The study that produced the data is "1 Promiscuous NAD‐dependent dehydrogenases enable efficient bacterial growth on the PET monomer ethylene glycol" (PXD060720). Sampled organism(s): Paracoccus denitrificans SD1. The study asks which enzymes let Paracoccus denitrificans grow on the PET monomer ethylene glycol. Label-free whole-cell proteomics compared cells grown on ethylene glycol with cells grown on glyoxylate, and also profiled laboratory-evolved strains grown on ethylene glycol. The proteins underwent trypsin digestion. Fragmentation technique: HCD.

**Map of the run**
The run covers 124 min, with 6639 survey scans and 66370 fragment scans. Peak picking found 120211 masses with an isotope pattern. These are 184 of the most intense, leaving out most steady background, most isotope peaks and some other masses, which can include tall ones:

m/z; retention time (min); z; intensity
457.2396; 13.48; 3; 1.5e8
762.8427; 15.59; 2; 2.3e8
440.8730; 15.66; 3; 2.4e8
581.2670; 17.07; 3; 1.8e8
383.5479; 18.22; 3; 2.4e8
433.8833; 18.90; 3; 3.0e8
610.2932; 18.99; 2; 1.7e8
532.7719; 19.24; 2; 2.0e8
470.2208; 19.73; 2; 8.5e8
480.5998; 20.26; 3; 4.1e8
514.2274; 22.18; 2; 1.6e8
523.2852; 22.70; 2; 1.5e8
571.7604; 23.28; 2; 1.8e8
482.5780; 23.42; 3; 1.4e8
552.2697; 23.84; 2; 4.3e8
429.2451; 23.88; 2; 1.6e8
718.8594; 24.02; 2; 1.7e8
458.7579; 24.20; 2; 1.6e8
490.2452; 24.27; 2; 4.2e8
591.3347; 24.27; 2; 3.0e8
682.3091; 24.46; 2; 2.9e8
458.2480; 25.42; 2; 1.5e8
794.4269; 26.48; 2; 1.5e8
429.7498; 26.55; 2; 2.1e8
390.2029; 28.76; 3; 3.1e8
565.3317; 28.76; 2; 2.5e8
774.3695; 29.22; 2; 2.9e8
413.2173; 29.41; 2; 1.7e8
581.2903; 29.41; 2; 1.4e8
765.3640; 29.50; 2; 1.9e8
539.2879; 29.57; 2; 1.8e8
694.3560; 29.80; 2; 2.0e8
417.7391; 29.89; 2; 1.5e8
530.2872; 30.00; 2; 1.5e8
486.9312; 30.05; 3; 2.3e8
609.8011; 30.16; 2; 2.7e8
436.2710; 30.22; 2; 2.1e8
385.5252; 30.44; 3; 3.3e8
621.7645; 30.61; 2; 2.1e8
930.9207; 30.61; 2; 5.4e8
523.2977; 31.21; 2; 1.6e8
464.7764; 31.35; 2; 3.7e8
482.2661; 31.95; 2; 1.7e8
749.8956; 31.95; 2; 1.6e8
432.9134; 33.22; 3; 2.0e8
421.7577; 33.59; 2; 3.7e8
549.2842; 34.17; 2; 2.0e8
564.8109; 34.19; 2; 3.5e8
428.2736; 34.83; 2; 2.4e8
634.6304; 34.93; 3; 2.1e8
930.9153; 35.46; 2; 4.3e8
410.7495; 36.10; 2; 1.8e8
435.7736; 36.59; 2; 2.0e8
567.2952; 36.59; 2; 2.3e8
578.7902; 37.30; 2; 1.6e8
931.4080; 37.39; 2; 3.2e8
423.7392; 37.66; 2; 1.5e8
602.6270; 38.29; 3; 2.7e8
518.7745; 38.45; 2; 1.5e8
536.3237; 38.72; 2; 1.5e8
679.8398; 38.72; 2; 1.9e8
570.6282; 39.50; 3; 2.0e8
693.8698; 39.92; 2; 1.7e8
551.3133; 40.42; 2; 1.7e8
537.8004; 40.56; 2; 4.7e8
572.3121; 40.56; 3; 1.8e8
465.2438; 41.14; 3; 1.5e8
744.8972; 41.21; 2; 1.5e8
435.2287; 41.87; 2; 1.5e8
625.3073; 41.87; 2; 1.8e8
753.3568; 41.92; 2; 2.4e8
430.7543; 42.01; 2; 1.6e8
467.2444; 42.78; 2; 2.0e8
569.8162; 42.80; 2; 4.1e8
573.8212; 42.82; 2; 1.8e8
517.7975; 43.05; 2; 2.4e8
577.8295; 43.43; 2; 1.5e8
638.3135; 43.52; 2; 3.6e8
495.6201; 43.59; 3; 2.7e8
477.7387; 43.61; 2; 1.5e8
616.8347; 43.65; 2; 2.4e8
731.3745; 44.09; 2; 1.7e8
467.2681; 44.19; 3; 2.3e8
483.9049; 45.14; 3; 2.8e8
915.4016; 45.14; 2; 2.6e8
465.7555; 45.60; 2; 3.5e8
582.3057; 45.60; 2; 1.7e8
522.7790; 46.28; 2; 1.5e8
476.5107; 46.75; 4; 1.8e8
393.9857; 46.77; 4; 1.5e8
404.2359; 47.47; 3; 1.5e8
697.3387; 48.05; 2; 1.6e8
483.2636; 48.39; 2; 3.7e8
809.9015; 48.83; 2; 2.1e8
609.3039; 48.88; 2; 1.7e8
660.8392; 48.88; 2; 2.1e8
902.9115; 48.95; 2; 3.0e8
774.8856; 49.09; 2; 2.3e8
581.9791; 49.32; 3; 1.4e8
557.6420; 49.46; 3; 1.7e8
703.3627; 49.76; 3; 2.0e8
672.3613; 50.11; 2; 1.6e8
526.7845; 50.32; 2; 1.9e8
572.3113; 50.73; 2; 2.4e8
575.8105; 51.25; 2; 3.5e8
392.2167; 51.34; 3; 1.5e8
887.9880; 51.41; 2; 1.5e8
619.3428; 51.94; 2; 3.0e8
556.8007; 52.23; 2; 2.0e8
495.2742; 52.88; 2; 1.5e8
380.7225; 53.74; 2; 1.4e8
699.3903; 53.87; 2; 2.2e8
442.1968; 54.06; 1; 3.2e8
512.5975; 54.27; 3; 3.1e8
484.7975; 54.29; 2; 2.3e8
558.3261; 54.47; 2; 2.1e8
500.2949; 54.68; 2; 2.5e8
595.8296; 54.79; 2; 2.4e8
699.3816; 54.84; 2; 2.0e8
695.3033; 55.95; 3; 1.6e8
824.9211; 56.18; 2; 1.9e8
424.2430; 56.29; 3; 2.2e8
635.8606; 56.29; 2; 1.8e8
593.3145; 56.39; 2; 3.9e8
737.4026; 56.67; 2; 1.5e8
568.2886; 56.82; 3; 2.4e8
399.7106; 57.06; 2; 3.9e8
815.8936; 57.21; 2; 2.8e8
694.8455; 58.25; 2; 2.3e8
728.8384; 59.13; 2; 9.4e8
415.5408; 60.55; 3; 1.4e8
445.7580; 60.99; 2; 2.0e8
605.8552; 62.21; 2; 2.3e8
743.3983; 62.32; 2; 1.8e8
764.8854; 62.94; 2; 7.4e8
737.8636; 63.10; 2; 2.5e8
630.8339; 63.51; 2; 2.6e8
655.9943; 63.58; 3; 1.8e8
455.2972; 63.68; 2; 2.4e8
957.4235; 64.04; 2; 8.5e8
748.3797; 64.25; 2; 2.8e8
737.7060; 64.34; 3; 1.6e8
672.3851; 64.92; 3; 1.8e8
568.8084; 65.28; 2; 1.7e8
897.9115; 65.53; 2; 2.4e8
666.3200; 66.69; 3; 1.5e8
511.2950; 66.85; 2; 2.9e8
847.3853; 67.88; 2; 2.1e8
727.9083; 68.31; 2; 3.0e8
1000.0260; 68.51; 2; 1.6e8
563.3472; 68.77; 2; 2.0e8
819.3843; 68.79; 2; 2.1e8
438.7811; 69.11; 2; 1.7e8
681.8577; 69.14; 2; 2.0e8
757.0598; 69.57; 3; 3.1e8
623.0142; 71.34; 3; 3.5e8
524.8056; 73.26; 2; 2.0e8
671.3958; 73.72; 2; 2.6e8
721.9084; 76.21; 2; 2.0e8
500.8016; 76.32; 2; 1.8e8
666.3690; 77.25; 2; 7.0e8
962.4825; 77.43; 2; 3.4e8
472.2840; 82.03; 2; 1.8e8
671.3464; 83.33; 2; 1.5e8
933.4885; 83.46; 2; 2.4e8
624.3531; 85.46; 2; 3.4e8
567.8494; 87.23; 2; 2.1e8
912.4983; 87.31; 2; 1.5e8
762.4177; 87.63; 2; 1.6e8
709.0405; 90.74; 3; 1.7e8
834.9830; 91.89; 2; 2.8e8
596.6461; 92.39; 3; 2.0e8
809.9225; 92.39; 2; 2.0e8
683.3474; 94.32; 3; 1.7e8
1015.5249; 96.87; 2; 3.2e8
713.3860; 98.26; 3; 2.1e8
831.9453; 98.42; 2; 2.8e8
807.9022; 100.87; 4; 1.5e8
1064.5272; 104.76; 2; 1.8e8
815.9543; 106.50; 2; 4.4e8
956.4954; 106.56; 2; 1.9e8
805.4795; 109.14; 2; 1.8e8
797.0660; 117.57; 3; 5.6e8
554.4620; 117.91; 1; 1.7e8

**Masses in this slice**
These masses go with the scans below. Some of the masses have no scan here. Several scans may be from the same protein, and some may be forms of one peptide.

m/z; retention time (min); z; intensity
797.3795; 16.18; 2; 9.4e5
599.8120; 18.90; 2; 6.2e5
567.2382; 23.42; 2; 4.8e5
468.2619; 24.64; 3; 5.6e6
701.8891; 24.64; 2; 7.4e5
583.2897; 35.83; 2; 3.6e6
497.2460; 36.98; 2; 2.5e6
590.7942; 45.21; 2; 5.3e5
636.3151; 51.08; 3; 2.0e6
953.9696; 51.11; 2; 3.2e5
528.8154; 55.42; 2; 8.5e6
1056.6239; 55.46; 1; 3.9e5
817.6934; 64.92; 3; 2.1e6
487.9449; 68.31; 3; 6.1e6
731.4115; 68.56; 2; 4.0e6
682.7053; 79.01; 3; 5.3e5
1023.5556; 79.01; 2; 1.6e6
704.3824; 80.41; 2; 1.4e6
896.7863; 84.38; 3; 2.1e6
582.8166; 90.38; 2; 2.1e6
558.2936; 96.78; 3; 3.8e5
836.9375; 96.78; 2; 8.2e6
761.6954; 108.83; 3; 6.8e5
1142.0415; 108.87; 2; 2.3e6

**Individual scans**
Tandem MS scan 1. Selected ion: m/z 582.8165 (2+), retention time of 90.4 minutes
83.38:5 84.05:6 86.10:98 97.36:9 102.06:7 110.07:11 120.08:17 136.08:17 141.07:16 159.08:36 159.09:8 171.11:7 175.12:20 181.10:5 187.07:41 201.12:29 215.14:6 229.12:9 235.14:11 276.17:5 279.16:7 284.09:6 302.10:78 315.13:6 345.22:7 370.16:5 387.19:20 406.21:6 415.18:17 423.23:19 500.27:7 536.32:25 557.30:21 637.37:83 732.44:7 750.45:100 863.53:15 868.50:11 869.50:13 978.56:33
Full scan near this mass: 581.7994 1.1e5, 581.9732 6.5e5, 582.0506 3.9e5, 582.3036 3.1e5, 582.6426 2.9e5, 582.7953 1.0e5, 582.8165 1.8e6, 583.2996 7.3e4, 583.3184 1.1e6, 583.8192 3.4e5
Fragment matches: y(6) (750.45), immonium L/I (86.10), y(5) (637.37), b(3) (302.10), b(2) (187.07), a(2) (159.08), y(8) (978.56), int. DI-28 (201.12), y(4) (536.32), a(4) (387.19), y(1) (175.12), y(3) (423.23), b(4) (415.18), immonium F (120.08), y(7) (863.53), int. DI (229.12), immonium E (102.06), y(6)-18 (732.44), b(3)-18 (284.09), immonium E-18 (84.05), y(3)-17 (406.21), int. LT (215.14), y(2) (276.17)
Proposed peptide: GEDILTLFTR, almost certain
Protein: Two component, sigma54 specific, transcriptional regulator, Fis family (Pden_2964, A1B6A4)

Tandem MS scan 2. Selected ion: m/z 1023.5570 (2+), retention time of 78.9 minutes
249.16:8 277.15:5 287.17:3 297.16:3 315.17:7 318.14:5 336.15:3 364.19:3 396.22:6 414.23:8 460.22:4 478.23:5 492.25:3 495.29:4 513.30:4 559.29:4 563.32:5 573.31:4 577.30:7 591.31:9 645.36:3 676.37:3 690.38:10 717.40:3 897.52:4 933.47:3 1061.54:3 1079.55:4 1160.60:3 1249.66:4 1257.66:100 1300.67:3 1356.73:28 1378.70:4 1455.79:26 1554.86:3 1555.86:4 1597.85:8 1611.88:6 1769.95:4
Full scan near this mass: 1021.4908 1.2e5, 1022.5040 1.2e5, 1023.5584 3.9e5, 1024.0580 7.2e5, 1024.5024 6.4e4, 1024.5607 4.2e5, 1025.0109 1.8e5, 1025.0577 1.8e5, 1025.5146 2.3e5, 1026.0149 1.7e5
Fragment matches: y(11) (1257.66), y(12) (1356.73), y(13) (1455.79), b(7) (690.38), b(6) (591.31), a(2) (249.16), int. VQS (315.17), y(15) (1611.88), int. QGPL (396.22), b(2) (277.15), a(6) (563.32), b(6)-18 (573.31), y(17) (1769.95), y(14) iso1 (1555.86), y(14) (1554.86), b(5) (492.25), y(9) (1061.54), int. VQS-18 (297.16), y(6) (717.40), b(3) (364.19), y(10) (1160.60), y(8) (933.47)
Proposed peptide: YISAGVVVPVQSEQGPLFR, almost certain
Protein: Chaperone modulatory protein CbpM (Pden_0508, A1AZC6)

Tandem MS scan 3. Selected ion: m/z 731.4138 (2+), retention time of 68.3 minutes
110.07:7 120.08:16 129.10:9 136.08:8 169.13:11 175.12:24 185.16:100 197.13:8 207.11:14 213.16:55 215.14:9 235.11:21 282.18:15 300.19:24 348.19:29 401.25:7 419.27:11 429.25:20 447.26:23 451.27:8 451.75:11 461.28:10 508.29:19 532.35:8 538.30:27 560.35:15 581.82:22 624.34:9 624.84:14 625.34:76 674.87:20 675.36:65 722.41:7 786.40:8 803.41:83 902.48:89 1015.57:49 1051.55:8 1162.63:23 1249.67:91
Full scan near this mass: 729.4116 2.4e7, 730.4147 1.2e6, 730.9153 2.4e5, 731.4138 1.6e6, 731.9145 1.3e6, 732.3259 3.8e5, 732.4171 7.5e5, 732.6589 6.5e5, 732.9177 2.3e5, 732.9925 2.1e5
Fragment matches: a(2) (185.16), y(10) (1249.67), y(7) (902.48), y(6) (803.41), y(10)(2+) (625.34), y(5) (675.36), b(2) (213.16), y(8) (1015.57), int. SFL (348.19), y(4) (538.30), b(3) (300.19), y(1) (175.12), b(4) (447.26), y(9) (1162.63), y(9)(2+) (581.82), int. SF (235.11), b(4)-18 (429.25), y(11)(2+) (674.87), y(8)(2+) (508.29), immonium F (120.08), b(3)-18 (282.18), b(5) (560.35), int. SF-28 (207.11), a(4) (419.27), y(7)(2+) (451.75), y(3) (451.27), a(5) (532.35), immonium Y (136.08), immonium H (110.07), parent-18(2+) (722.41)
Proposed peptide: LVSFLVQHSYLR, almost certain
Protein: Transcriptional regulator, IclR family (Pden_4923, A1BBT9)

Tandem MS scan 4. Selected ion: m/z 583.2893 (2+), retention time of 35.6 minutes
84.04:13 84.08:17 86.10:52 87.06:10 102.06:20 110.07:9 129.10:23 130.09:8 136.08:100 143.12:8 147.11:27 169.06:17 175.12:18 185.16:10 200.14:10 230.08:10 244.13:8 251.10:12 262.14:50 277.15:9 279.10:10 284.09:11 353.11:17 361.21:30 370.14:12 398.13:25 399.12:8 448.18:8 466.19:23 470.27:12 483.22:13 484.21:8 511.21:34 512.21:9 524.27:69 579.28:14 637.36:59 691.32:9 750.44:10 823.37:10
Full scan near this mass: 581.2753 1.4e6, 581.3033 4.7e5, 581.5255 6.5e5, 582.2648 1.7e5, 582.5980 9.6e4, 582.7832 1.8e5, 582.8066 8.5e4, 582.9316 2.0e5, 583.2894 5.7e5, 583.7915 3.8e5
Fragment matches: immonium Y (136.08), y(4) (524.27), y(5) (637.36), immonium L/I (86.10), y(2) (262.14), b(5)-18 (511.21), y(3) (361.21), y(1) (147.11), b(4)-18 (398.13), y(1)-18 (129.10), a(1) (102.06), b(2)-18 (169.06), immonium K-17 (84.08), immonium E-18 (84.04), b(3)-18 (284.09), y(6) (750.44), immonium N (87.06), int. DN (230.08), int. IY (277.15), y(2)-18 (244.13), y(1)-17 (130.09), b(4)-17 (399.12)
Proposed peptide: EGDNIIYVDK, almost certain
Protein: Transcriptional regulator, IclR family (Pden_4923, A1BBT9)

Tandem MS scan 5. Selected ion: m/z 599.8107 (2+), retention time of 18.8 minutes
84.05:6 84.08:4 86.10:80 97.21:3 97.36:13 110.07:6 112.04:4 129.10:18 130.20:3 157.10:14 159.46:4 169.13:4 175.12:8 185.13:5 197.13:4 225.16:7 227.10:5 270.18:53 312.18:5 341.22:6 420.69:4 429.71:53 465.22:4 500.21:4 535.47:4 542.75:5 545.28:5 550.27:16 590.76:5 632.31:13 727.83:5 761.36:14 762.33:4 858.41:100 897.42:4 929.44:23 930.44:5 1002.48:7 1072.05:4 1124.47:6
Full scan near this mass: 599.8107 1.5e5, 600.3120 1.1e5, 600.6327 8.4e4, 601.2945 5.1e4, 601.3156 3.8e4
Fragment matches: y(8) (858.41), immonium L/I (86.10), b(3) (270.18), y(8)(2+) (429.71), y(9) (929.44), a(2) (129.10), y(7) (761.36), b(2) (157.10), y(6) (632.31), y(1) (175.12), immonium E-18 (84.05), b(4) (341.22), int. PE (227.10), y(5) (545.28), int. IA (185.13), y(9)(2+) (465.22), y(8)-18(2+) (420.69)
Proposed peptide: GVIAPESANNAR, almost certain
Protein: Tripartite tricarboxylate transporter permease (Pden_3268, A1B752)

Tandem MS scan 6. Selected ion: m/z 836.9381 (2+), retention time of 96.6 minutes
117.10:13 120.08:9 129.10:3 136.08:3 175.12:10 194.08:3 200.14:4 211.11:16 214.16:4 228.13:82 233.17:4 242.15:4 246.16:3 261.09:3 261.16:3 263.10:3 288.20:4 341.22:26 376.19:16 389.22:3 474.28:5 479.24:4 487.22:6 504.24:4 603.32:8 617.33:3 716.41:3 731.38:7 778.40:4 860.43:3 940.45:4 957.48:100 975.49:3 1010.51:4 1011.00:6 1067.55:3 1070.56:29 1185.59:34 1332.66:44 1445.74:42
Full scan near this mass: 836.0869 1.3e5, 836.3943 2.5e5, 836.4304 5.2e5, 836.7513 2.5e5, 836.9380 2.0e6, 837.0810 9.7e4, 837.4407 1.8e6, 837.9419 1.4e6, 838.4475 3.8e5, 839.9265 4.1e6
Fragment matches: y(7) (957.48), b(2) (228.13), y(10) (1332.66), y(11) (1445.74), y(9) (1185.59), b(3) (341.22), b(2)-17 (211.11), int. LFD (376.19), y(1) (175.12), immonium F (120.08), b(5) (603.32), y(5) (731.38), y(3) (474.28), int. LF-28 (233.17), a(2) (200.14), y(7)-17 (940.45), int. QL (242.15), y(7)(2+) (479.24), int. QLFD (504.24), y(2) (288.20), int. QL-28 (214.16), y(12)-18(2+) (778.40), y(6) (860.43), int. QLF (389.22), int. FD (263.10), int. LF (261.16)
Proposed peptide: VQLFDLPEQEWLR, almost certain
Protein: Transcriptional regulator, IclR family (Pden_4923, A1BBT9)

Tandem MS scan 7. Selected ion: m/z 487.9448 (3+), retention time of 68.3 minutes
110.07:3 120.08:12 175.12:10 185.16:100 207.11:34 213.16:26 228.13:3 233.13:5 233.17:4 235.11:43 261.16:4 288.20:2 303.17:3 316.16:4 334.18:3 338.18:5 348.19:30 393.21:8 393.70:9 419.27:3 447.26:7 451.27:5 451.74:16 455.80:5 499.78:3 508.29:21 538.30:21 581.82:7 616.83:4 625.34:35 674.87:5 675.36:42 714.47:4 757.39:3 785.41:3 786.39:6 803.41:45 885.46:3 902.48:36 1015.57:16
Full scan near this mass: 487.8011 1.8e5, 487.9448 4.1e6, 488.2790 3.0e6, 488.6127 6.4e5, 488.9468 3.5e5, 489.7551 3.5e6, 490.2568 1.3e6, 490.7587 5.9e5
Same neutral mass as scan 3, in a different charge state and at about the same time. Recurring here: that scan's y(6), y(7), y(7)(2+), y(8), y(8)(2+), y(9)(2+), y(10)(2+) and y(11)(2+).
Fragment matches: a(2) (185.16), y(6) (803.41), int. SF (235.11), y(5) (675.36), y(7) (902.48), y(10)(2+) (625.34), int. SF-28 (207.11), int. SFL (348.19), b(2) (213.16), y(8)(2+) (508.29), y(4) (538.30), y(7)(2+) (451.74), y(8) (1015.57), immonium F (120.08), y(1) (175.12), y(6)-17(2+) (393.70), y(6)-18(2+) (393.21), y(9)(2+) (581.82), b(4) (447.26), y(6)-17 (786.39), y(5)(2+) (338.18), y(3) (451.27), y(11)(2+) (674.87), y(10)-17(2+) (616.83), int. FL-28 (233.17), int. VSF-18 (316.16), int. FL (261.16), y(8)-17(2+) (499.78), int. VQ (228.13), a(4) (419.27), y(7)-17 (885.46), immonium H (110.07), int. VSF (334.18), y(6)-18 (785.41), y(2) (288.20)
Proposed peptide: LVSFLVQHSYLR, almost certain
Protein: Transcriptional regulator, IclR family (Pden_4923, A1BBT9)

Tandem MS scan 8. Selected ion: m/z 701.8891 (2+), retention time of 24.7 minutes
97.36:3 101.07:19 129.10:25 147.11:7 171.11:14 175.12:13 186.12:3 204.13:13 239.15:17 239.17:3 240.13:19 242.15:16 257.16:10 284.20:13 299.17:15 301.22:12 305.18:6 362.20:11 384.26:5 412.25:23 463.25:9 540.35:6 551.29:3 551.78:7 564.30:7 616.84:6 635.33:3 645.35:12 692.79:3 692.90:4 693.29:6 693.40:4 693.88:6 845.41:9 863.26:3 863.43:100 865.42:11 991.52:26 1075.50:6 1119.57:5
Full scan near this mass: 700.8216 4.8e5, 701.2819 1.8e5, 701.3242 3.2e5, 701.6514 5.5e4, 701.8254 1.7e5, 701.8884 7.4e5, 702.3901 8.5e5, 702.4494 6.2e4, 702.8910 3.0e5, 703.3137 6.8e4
Fragment matches: y(9) (863.43), y(10) (991.52), y(1)-18 (129.10), b(4) (412.25), immonium Q (101.07), int. LQ (242.15), int. GLQ (299.17), b(2) (171.11), y(2) (204.13), b(3) (284.20), y(13)(2+) (645.35), y(4) (362.20), int. QK (257.16), y(9)-18 (845.41), y(5) (463.25), y(11)-17(2+) (551.78), y(6) (564.30), y(1) (147.11), y(12)(2+) (616.84), b(5) (540.35), y(3) (305.18), a(4) (384.26), y(11) (1119.57), y(2)-18 (186.12), y(7) (635.33), y(11)-18(2+) (551.29)
Proposed peptide: IGLQKPMATTGTGK, almost certain
Protein: Transcriptional regulator, IclR family (Pden_4923, A1BBT9)

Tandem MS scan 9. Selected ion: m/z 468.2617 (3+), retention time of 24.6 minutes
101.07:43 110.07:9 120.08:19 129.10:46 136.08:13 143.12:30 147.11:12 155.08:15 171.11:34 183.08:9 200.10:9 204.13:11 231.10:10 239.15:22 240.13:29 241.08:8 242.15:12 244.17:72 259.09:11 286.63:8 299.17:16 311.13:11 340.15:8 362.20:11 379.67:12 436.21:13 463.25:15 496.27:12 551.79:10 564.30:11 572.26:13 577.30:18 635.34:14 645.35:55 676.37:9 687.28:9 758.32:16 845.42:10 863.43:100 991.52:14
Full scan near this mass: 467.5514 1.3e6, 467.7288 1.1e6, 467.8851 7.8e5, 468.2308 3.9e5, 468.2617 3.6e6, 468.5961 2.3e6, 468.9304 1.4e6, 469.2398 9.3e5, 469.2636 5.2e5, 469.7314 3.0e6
The same neutral mass as scan 8, in a different charge state and at about the same time. Recurring here: scan 8's y(2), y(4), y(5), y(6), y(7), y(9), y(10) and y(13)(2+).
Fragment matches: y(9) (863.43), y(13)(2+) (645.35), y(1)-18 (129.10), immonium Q (101.07), b(2) (171.11), a(2) (143.12), int. GLQ (299.17), y(5) (463.25), y(7) (635.34), y(10) (991.52), y(1) (147.11), int. LQ (242.15), y(10)(2+) (496.27), y(6) (564.30), y(4) (362.20), y(2) (204.13), y(11)-17(2+) (551.79), y(9)-18 (845.42)
Proposed peptide: IGLQKPMATTGTGK, almost certain
Protein: Transcriptional regulator, IclR family (Pden_4923, A1BBT9)

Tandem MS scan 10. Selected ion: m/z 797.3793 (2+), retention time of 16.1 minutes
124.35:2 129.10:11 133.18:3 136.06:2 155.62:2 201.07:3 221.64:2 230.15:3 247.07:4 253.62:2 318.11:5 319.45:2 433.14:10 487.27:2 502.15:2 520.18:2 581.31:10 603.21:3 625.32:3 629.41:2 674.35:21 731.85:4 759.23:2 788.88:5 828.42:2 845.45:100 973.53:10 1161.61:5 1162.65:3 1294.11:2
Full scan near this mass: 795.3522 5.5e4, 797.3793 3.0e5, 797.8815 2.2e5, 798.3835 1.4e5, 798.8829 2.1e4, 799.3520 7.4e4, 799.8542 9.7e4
Fragment matches: y(8) (845.45), y(13)(2+) (674.35), y(11)(2+) (581.31), b(4) (433.14), y(9) (973.53), y(11) (1161.61), b(3) (318.11), b(2) (247.07), y(14)(2+) (731.85), int. TK (230.15), b(6)-18 (603.21), y(8)-17 (828.42), b(5) (520.18), y(9)(2+) (487.27), b(5)-18 (502.15)
Proposed peptide: MDADSTKPGTQSLSR, almost certain
Protein: Transcriptional regulator, IclR family (Pden_4923, A1BBT9)

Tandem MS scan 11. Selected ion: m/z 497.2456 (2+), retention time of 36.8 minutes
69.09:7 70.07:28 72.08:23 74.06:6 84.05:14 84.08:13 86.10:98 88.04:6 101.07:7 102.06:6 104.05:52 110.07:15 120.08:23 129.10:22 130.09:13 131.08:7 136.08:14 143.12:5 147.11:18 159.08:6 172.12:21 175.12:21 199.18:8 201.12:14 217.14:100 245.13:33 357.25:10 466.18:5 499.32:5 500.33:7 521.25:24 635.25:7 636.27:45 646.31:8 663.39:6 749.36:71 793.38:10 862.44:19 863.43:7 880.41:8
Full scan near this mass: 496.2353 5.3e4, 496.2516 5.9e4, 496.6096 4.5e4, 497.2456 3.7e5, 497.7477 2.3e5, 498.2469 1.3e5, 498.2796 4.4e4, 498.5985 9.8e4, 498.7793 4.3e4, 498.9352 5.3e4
Fragment matches: a(2) (217.14), immonium L/I (86.10), y(6) (749.36), immonium M (104.05), y(5) (636.27), b(2) (245.13), y(4) (521.25), y(1) (175.12), y(7) (862.44), immonium D (88.04), immonium T (74.06)
Proposed peptide: MLIDNTMR, almost certain
Protein: Two component, sigma54 specific, transcriptional regulator, Fis family (Pden_2964, A1B6A4)

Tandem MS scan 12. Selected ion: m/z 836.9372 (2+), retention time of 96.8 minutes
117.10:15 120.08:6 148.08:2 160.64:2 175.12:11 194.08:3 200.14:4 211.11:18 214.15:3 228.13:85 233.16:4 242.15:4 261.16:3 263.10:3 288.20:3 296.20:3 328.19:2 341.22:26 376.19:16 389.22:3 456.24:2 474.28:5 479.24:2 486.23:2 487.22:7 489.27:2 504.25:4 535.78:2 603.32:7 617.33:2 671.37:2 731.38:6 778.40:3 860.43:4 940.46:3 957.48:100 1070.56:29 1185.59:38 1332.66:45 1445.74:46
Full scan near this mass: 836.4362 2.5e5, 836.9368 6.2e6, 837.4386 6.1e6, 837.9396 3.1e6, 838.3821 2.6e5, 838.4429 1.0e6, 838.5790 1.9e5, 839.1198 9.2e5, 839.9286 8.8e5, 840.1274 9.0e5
Same precursor as scan 6 and at about the same time. Recurring here: that scan's y(3), y(5), y(6), y(7), y(7)(2+), y(9), y(10) and y(11).
Fragment matches: y(7) (957.48), b(2) (228.13), y(11) (1445.74), y(10) (1332.66), y(9) (1185.59), b(3) (341.22), b(2)-17 (211.11), int. LFD (376.19), y(1) (175.12), b(5) (603.32), y(5) (731.38), immonium F (120.08), y(3) (474.28), int. QL (242.15), a(2) (200.14), int. LF-28 (233.16), int. QLFD (504.25), y(6) (860.43), int. LF (261.16), y(12)-18(2+) (778.40), y(7)-17 (940.46), int. FD (263.10), y(2) (288.20), int. QLF (389.22), int. QL-28 (214.15), y(7)(2+) (479.24), int. LFDL (489.27), y(8)(2+) (535.78)
Proposed peptide: VQLFDLPEQEWLR, almost certain
Protein: Transcriptional regulator, IclR family (Pden_4923, A1BBT9)

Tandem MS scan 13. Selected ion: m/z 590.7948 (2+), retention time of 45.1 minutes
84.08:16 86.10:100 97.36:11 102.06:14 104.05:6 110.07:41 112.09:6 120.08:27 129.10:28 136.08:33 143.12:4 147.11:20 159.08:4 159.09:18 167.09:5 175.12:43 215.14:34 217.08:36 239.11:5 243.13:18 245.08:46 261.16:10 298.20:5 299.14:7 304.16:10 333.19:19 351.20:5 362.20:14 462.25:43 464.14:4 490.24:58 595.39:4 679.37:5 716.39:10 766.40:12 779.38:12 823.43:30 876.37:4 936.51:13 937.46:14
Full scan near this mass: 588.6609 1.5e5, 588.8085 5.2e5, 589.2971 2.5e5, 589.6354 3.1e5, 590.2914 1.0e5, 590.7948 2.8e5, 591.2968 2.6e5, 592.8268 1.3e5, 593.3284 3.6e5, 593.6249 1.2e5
Fragment matches: immonium L/I (86.10), b(2) (245.08), a(2) (217.08), y(8) (823.43), y(1)-18 (129.10), immonium F (120.08), y(1) (147.11), immonium K-17 (84.08), immonium E (102.06), y(3) (362.20), y(9) (936.51), y(7) (766.40), y(2) (261.16), y(6) (679.37)
Proposed peptide: DELGSGFITNK, almost certain
Protein: Uncharacterized protein (Pden_2091, A1B3T9)

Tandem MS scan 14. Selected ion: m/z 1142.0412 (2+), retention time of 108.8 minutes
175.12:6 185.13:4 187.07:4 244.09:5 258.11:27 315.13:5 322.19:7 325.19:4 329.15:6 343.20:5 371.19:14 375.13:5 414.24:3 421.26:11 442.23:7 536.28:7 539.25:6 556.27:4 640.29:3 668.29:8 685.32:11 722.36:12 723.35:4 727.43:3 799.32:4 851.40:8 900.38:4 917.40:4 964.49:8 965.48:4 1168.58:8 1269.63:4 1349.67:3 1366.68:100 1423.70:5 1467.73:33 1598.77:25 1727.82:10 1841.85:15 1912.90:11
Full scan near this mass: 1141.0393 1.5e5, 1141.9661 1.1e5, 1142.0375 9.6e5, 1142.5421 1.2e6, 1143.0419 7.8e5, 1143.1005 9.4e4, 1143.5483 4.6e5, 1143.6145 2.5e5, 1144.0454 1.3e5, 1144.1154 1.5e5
Fragment matches: y(11) (1366.68), y(12) (1467.73), b(3) (258.11), y(13) (1598.77), y(15) (1841.85), b(4) (371.19), y(5) (722.36), y(3) (421.26), y(16) (1912.90), b(7) (685.32), y(14) (1727.82), y(6) (851.40), y(9) (1168.58), y(7) (964.49), b(7)-17 (668.29), b(5) (442.23), y(2) (322.19), y(4) (536.28), y(1) (175.12), b(6)-17 (539.25), a(4) (343.20), int. NE (244.09), int. ANE (315.13), int. NEM (375.13), b(9)-17 (900.38), b(9) (917.40), y(10) (1269.63), int. AL (185.13), b(6) (556.27), b(8)-17 (799.32), b(2) (187.07), a(5) (414.24)
Proposed peptide: ADALANEMTPTGFLEWDVFR, almost certain
Protein: Transcriptional regulator, IclR family (Pden_4923, A1BBT9)

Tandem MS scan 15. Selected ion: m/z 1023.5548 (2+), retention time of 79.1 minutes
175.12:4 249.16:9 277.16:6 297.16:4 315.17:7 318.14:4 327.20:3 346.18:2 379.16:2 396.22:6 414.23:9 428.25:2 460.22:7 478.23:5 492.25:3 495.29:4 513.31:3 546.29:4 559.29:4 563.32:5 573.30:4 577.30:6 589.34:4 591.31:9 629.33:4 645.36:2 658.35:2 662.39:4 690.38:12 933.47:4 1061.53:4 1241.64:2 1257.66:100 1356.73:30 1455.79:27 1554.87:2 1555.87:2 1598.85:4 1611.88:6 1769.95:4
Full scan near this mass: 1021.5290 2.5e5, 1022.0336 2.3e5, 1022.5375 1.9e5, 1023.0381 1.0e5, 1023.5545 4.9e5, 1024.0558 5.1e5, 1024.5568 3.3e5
The same precursor as scan 2 and at about the same time. The peaks in common include scan 2's y(8), y(9), y(11), y(12), y(13), y(14), y(15) and y(17).
Fragment matches: y(11) (1257.66), y(12) (1356.73), y(13) (1455.79), b(7) (690.38), b(6) (591.31), a(2) (249.16), int. VQS (315.17), y(15) (1611.88), b(2) (277.16), int. QGPL (396.22), a(6) (563.32), y(9) (1061.53), int. VQS-18 (297.16), b(6)-18 (573.30), y(11)(2+) (629.33), a(7) (662.39), y(17) (1769.95), y(8) (933.47), y(1) (175.12), y(5) (589.34), int. AGVV (327.20), b(5) (492.25), y(14) iso1 (1555.87), b(3)-18 (346.18), y(14) (1554.87)
Proposed peptide: YISAGVVVPVQSEQGPLFR, almost certain
Protein: Chaperone modulatory protein CbpM (Pden_0508, A1AZC6)

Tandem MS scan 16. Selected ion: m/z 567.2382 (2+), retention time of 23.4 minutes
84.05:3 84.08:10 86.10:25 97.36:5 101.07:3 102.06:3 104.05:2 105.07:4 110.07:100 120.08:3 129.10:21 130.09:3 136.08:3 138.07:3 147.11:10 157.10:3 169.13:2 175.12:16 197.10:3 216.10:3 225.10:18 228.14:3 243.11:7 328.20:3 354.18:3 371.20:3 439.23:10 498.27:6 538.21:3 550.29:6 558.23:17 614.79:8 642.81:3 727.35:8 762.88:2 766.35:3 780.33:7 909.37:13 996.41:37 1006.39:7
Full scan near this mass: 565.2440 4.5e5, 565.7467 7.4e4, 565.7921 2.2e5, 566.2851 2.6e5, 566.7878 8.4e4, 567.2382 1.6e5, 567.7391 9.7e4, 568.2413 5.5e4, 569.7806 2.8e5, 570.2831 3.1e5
Fragment matches: immonium H (110.07), y(8) (996.41), immonium L/I (86.10), b(2) (225.10), parent-18(2+) (558.23), y(1) (175.12), y(7) (909.37), y(6) (780.33), y(4) (538.21), a(2) (197.10), immonium E (102.06), immonium E-18 (84.05), immonium M (104.05)
Proposed peptide: HSELECMER, highly likely
Protein: Cell wall hydrolase, SleB (Pden_1928, A1B3C8)

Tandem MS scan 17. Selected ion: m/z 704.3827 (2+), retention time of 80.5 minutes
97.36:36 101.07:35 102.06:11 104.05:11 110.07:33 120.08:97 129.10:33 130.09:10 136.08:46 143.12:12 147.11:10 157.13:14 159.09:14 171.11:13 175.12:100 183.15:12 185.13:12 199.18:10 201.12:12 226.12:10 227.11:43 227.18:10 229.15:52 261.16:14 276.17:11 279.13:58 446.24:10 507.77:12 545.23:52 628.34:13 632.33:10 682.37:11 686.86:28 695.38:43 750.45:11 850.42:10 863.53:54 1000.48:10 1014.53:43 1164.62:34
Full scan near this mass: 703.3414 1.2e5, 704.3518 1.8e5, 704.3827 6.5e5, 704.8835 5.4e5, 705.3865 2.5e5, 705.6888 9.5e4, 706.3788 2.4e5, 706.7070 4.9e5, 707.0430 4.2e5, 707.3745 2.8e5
Against scan 1, the neutral mass is about 243.13 Da heavier. Shared peaks include scan 1's y(1), y(2), y(6) and y(7). Moved by the same mass: that scan's b(3) to 545.23 (b(5) here).
Fragment matches: y(1) (175.12), immonium F (120.08), y(7) (863.53), b(5) (545.23), b(2)-17 (227.11), parent-18(2+) (695.38), y(10) (1164.62), int. LF (261.16), immonium E (102.06), y(2) (276.17), y(6) (750.45), int. IL (227.18), int. IL-28 (199.18)
Proposed peptide: SRGEDILTLFTR, highly likely
Protein: Two component, sigma54 specific, transcriptional regulator, Fis family (Pden_2964, A1B6A4)

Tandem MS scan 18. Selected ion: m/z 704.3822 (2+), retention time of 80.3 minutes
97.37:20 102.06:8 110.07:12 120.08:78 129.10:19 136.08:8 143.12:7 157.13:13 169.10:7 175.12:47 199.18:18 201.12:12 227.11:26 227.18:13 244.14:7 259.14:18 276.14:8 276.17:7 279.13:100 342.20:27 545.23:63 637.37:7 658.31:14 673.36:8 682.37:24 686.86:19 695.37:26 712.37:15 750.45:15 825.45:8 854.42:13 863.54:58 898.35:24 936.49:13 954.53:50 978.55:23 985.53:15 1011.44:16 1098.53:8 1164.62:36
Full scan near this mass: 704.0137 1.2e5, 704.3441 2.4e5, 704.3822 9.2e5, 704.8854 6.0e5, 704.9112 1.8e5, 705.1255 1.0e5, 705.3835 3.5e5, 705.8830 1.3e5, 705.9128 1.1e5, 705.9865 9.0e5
The same precursor as scan 17 and at about the same time. Shared peaks include scan 17's b(5), y(1), y(2), y(6), y(7) and y(10).
Fragment matches: immonium F (120.08), b(5) (545.23), y(7) (863.54), y(1) (175.12), y(10) (1164.62), int. DIL (342.20), b(2)-17 (227.11), parent-18(2+) (695.37), y(8) (978.55), y(2)-17 (259.14), int. IL-28 (199.18), b(9) (985.53), y(6) (750.45), b(6) (658.31), int. IL (227.18), immonium E (102.06), y(2) (276.17), y(5) (637.37), b(2) (244.14)
Proposed peptide: SRGEDILTLFTR, almost certain
Protein: Two component, sigma54 specific, transcriptional regulator, Fis family (Pden_2964, A1B6A4)

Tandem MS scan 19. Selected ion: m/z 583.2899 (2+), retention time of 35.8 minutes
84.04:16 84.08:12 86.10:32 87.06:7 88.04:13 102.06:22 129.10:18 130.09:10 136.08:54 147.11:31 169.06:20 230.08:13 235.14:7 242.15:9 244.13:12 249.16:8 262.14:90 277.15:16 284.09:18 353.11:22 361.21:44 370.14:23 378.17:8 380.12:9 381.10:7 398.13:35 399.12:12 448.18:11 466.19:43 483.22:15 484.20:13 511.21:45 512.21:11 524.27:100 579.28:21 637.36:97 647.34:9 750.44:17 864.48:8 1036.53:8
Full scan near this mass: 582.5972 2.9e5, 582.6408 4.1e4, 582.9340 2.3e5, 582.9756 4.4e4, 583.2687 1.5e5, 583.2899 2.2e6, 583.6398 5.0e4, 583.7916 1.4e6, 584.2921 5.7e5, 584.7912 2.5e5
The same precursor as scan 4 and at about the same time. The peaks in common include that scan's y(1), y(2), y(3), y(4), y(5) and y(6).
Fragment matches: y(4) (524.27), y(5) (637.36), y(2) (262.14), immonium Y (136.08), b(5)-18 (511.21), y(3) (361.21), b(4)-18 (398.13), immonium L/I (86.10), y(1) (147.11), a(1) (102.06), b(2)-18 (169.06), y(1)-18 (129.10), b(3)-18 (284.09), y(6) (750.44), immonium E-18 (84.04), int. IY (277.15), int. DN (230.08), immonium D (88.04), b(4)-17 (399.12), immonium K-17 (84.08), y(2)-18 (244.13), y(1)-17 (130.09), int. IY-28 (249.16), y(7) (864.48), int. YVD (378.17), y(9) (1036.53), immonium N (87.06)
Proposed peptide: EGDNIIYVDK, almost certain
Protein: Transcriptional regulator, IclR family (Pden_4923, A1BBT9)

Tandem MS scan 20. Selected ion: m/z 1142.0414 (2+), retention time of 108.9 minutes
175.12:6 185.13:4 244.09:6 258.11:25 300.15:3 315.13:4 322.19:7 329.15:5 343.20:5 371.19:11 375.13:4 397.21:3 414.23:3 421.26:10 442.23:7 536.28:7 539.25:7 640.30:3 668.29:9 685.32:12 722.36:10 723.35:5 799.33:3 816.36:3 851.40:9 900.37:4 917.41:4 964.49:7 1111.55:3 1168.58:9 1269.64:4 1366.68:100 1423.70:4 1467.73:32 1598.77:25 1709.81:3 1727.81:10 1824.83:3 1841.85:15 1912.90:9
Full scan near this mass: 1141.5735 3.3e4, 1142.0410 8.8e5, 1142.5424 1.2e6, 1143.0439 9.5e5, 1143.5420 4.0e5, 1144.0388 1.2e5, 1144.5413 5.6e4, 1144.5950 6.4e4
The same precursor as scan 14 and at about the same time. The peaks in common include scan 14's y(7), y(9), y(11), y(12), y(13), y(14), y(15) and y(16).
Fragment matches: y(11) (1366.68), y(12) (1467.73), b(3) (258.11), y(13) (1598.77), y(15) (1841.85), b(7) (685.32), b(4) (371.19), y(5) (722.36), y(14) (1727.81), y(3) (421.26), y(16) (1912.90), y(6) (851.40), y(9) (1168.58), b(7)-17 (668.29), y(7) (964.49), y(4) (536.28), b(5) (442.23), b(6)-17 (539.25), y(2) (322.19), y(1) (175.12), int. NE (244.09), a(4) (343.20), b(9)-17 (900.37), b(9) (917.41), int. ANE (315.13), int. AL (185.13), int. NEM (375.13), y(8) (1111.55), b(8) (816.36), int. DAL (300.15), a(5) (414.23), y(15)-17 (1824.83), y(14)-18 (1709.81), b(8)-17 (799.33)
Proposed peptide: ADALANEMTPTGFLEWDVFR, almost certain
Protein: Transcriptional regulator, IclR family (Pden_4923, A1BBT9)

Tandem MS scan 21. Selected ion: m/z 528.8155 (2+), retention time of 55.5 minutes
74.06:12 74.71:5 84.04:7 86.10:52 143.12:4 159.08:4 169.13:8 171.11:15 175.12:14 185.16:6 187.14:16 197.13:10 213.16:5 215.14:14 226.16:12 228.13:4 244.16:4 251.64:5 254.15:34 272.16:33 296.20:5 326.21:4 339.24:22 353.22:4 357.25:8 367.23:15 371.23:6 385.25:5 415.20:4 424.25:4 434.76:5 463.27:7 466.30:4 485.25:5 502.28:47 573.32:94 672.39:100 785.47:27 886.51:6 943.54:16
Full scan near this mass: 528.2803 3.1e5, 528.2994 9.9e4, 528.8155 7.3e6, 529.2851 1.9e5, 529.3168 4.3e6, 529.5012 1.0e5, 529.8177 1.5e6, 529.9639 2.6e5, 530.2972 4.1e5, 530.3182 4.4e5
Fragment matches: y(6) (672.39), y(5) (573.32), immonium L/I (86.10), y(4) (502.28), b(3)-18 (254.15), b(3) (272.16), y(7) (785.47), int. TL-28 (187.14), y(9) (943.54), b(4)-18 (367.23), b(2) (171.11), y(1) (175.12), int. TL (215.14), immonium T (74.06), int. PV (197.13), a(4) (357.25), int. PV-28 (169.13), y(9)-18(2+) (463.27), int. GTLV (371.23), int. LV-28 (185.16), b(4) (385.25), y(4)-17 (485.25), int. LV (213.16), y(8)-18(2+) (434.76), int. GT (159.08), a(2) (143.12), b(5)-18 (466.30), a(3) (244.16)
Proposed peptide: LGTLVAPVMR, almost certain
Protein: Transcriptional regulator, IclR family (Pden_4923, A1BBT9)

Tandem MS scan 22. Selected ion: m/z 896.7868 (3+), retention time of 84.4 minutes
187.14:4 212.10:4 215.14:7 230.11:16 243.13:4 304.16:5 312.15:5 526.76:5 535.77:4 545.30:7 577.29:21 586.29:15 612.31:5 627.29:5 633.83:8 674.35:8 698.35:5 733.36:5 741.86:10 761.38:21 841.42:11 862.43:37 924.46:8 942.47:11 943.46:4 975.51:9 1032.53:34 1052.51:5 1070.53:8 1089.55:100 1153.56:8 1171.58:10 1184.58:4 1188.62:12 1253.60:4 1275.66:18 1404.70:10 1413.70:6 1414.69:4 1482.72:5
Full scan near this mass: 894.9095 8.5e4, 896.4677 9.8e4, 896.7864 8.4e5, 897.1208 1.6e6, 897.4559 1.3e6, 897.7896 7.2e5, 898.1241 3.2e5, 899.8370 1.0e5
Fragment matches: y(10) (1089.55), y(7) (862.43), y(9) (1032.53), y(6) (761.38), b(10)-18(2+) (577.29), y(12) (1275.66), b(2) (230.11), b(10)(2+) (586.29), y(11) (1188.62), b(7) (841.42), b(8) (942.47), b(10) (1171.58), y(13) (1404.70), b(13)-18(2+) (741.86), y(8) (975.51), b(9) (1070.53), b(10)-18 (1153.56), y(5) (674.35), b(11)-18(2+) (633.83), int. TL (215.14), y(4) (545.30), b(12) (1413.70), y(2) (304.16), b(5) (627.29), b(9)-18(2+) (526.76), b(9)-18 (1052.51), int. PHYTL (612.31), b(13)-18 (1482.72), b(12)-18(2+) (698.35), int. TL-28 (187.14), b(2)-18 (212.10), b(9)(2+) (535.77), int. LE (243.13), b(22)-17(2+) (1184.58)
Proposed peptide: TQPHYTLTQTLESVGGLTSEQLER, almost certain
Protein: Chaperone modulatory protein CbpM (Pden_0508, A1AZC6)

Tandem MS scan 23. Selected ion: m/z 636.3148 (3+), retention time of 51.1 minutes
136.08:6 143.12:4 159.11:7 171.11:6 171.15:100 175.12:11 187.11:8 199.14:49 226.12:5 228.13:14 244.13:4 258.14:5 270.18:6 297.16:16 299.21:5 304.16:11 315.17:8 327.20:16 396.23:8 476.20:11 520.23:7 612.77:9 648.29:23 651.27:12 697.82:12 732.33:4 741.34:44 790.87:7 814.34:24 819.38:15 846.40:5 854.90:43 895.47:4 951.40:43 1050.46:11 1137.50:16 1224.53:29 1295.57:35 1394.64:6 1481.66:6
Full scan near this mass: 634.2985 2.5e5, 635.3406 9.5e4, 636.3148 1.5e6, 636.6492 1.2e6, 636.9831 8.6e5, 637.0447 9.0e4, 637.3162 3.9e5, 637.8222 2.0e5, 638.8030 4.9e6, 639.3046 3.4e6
Fragment matches: a(2) (171.15), b(2) (199.14), y(13)(2+) (741.34), y(16)(2+) (854.90), y(7) (951.40), y(11) (1295.57), y(10) (1224.53), y(6) (814.34), y(11)(2+) (648.29), y(9) (1137.50), b(4) (327.20), y(15)(2+) (819.38), int. VAG (228.13), y(5) (651.27), y(12)(2+) (697.82), y(2) (304.16), y(7)(2+) (476.20), y(1) (175.12), y(8) (1050.46), y(10)(2+) (612.77), int. VS (187.11), int. AGVS (315.17), int. VS-28 (159.11), y(4) (520.23), y(14)(2+) (790.87), immonium Y (136.08), y(13) (1481.66), b(3) (270.18), y(12) (1394.64), int. VA (171.11), int. SVA (258.14), a(4) (299.21), y(16)-17(2+) (846.40), int. GVS-18 (226.12), int. VA-28 (143.12), int. GVS (244.13), y(13)-18(2+) (732.33)
Proposed peptide: VVAGVSVASSVHYMSEER, almost certain
Protein: Transcriptional regulator, IclR family (Pden_4923, A1BBT9)

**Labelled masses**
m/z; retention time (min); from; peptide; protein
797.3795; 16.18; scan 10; MDADSTKPGTQSLSR; Transcriptional regulator, IclR family (A1BBT9)
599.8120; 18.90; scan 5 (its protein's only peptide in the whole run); GVIAPESANNAR; Tripartite tricarboxylate transporter permease (A1B752) (rests on one peptide)
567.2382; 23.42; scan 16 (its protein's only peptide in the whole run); HSELECMER; Cell wall hydrolase, SleB (A1B3C8) (rests on one peptide)
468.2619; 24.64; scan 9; IGLQKPMATTGTGK; Transcriptional regulator, IclR family (A1BBT9)
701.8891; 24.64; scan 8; IGLQKPMATTGTGK; Transcriptional regulator, IclR family (A1BBT9)
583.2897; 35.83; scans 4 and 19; EGDNIIYVDK; Transcriptional regulator, IclR family (A1BBT9)
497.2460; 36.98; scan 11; MLIDNTMR; Two component, sigma54 specific, transcriptional regulator, Fis family (A1B6A4)
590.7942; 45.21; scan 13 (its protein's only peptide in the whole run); DELGSGFITNK; Uncharacterized protein (A1B3T9) (rests on one peptide)
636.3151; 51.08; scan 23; VVAGVSVASSVHYMSEER; Transcriptional regulator, IclR family (A1BBT9)
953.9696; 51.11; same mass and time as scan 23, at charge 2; VVAGVSVASSVHYMSEER; Transcriptional regulator, IclR family (A1BBT9)
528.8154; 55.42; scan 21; LGTLVAPVMR; Transcriptional regulator, IclR family (A1BBT9)
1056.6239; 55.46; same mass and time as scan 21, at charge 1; LGTLVAPVMR; Transcriptional regulator, IclR family (A1BBT9)
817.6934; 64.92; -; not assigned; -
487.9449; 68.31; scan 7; LVSFLVQHSYLR; Transcriptional regulator, IclR family (A1BBT9)
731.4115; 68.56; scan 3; LVSFLVQHSYLR; Transcriptional regulator, IclR family (A1BBT9)
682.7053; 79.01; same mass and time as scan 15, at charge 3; YISAGVVVPVQSEQGPLFR; Chaperone modulatory protein CbpM (A1AZC6)
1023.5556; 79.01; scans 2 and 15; YISAGVVVPVQSEQGPLFR; Chaperone modulatory protein CbpM (A1AZC6)
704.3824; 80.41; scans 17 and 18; SRGEDILTLFTR; Two component, sigma54 specific, transcriptional regulator, Fis family (A1B6A4)
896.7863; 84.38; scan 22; TQPHYTLTQTLESVGGLTSEQLER; Chaperone modulatory protein CbpM (A1AZC6)
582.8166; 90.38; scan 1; GEDILTLFTR; Two component, sigma54 specific, transcriptional regulator, Fis family (A1B6A4)
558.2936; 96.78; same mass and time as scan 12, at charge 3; VQLFDLPEQEWLR; Transcriptional regulator, IclR family (A1BBT9)
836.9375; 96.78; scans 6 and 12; VQLFDLPEQEWLR; Transcriptional regulator, IclR family (A1BBT9)
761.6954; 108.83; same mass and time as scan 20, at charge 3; ADALANEMTPTGFLEWDVFR; Transcriptional regulator, IclR family (A1BBT9)
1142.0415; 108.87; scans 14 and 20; ADALANEMTPTGFLEWDVFR; Transcriptional regulator, IclR family (A1BBT9)

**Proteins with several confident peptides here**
- Scans 1, 11, 17 and 18: 3 peptides of Two component, sigma54 specific, transcriptional regulator, Fis family (Pden_2964, A1B6A4). These scans cover residues 302-313 and 399-406 of its 441 residues.
- Scans 2, 15 and 22: 2 peptides of Chaperone modulatory protein CbpM (Pden_0508, A1AZC6). These scans cover residues 2-44 of its 115 residues.
- Scans 3, 4, 6, 7, 8, 9, 10, 12, 14, 19, 20, 21 and 23: 8 peptides of Transcriptional regulator, IclR family (Pden_4923, A1BBT9). These scans cover residues 6-20, 52-63, 114-123, 136-162, 169-188 and 224-251 of its 266 residues.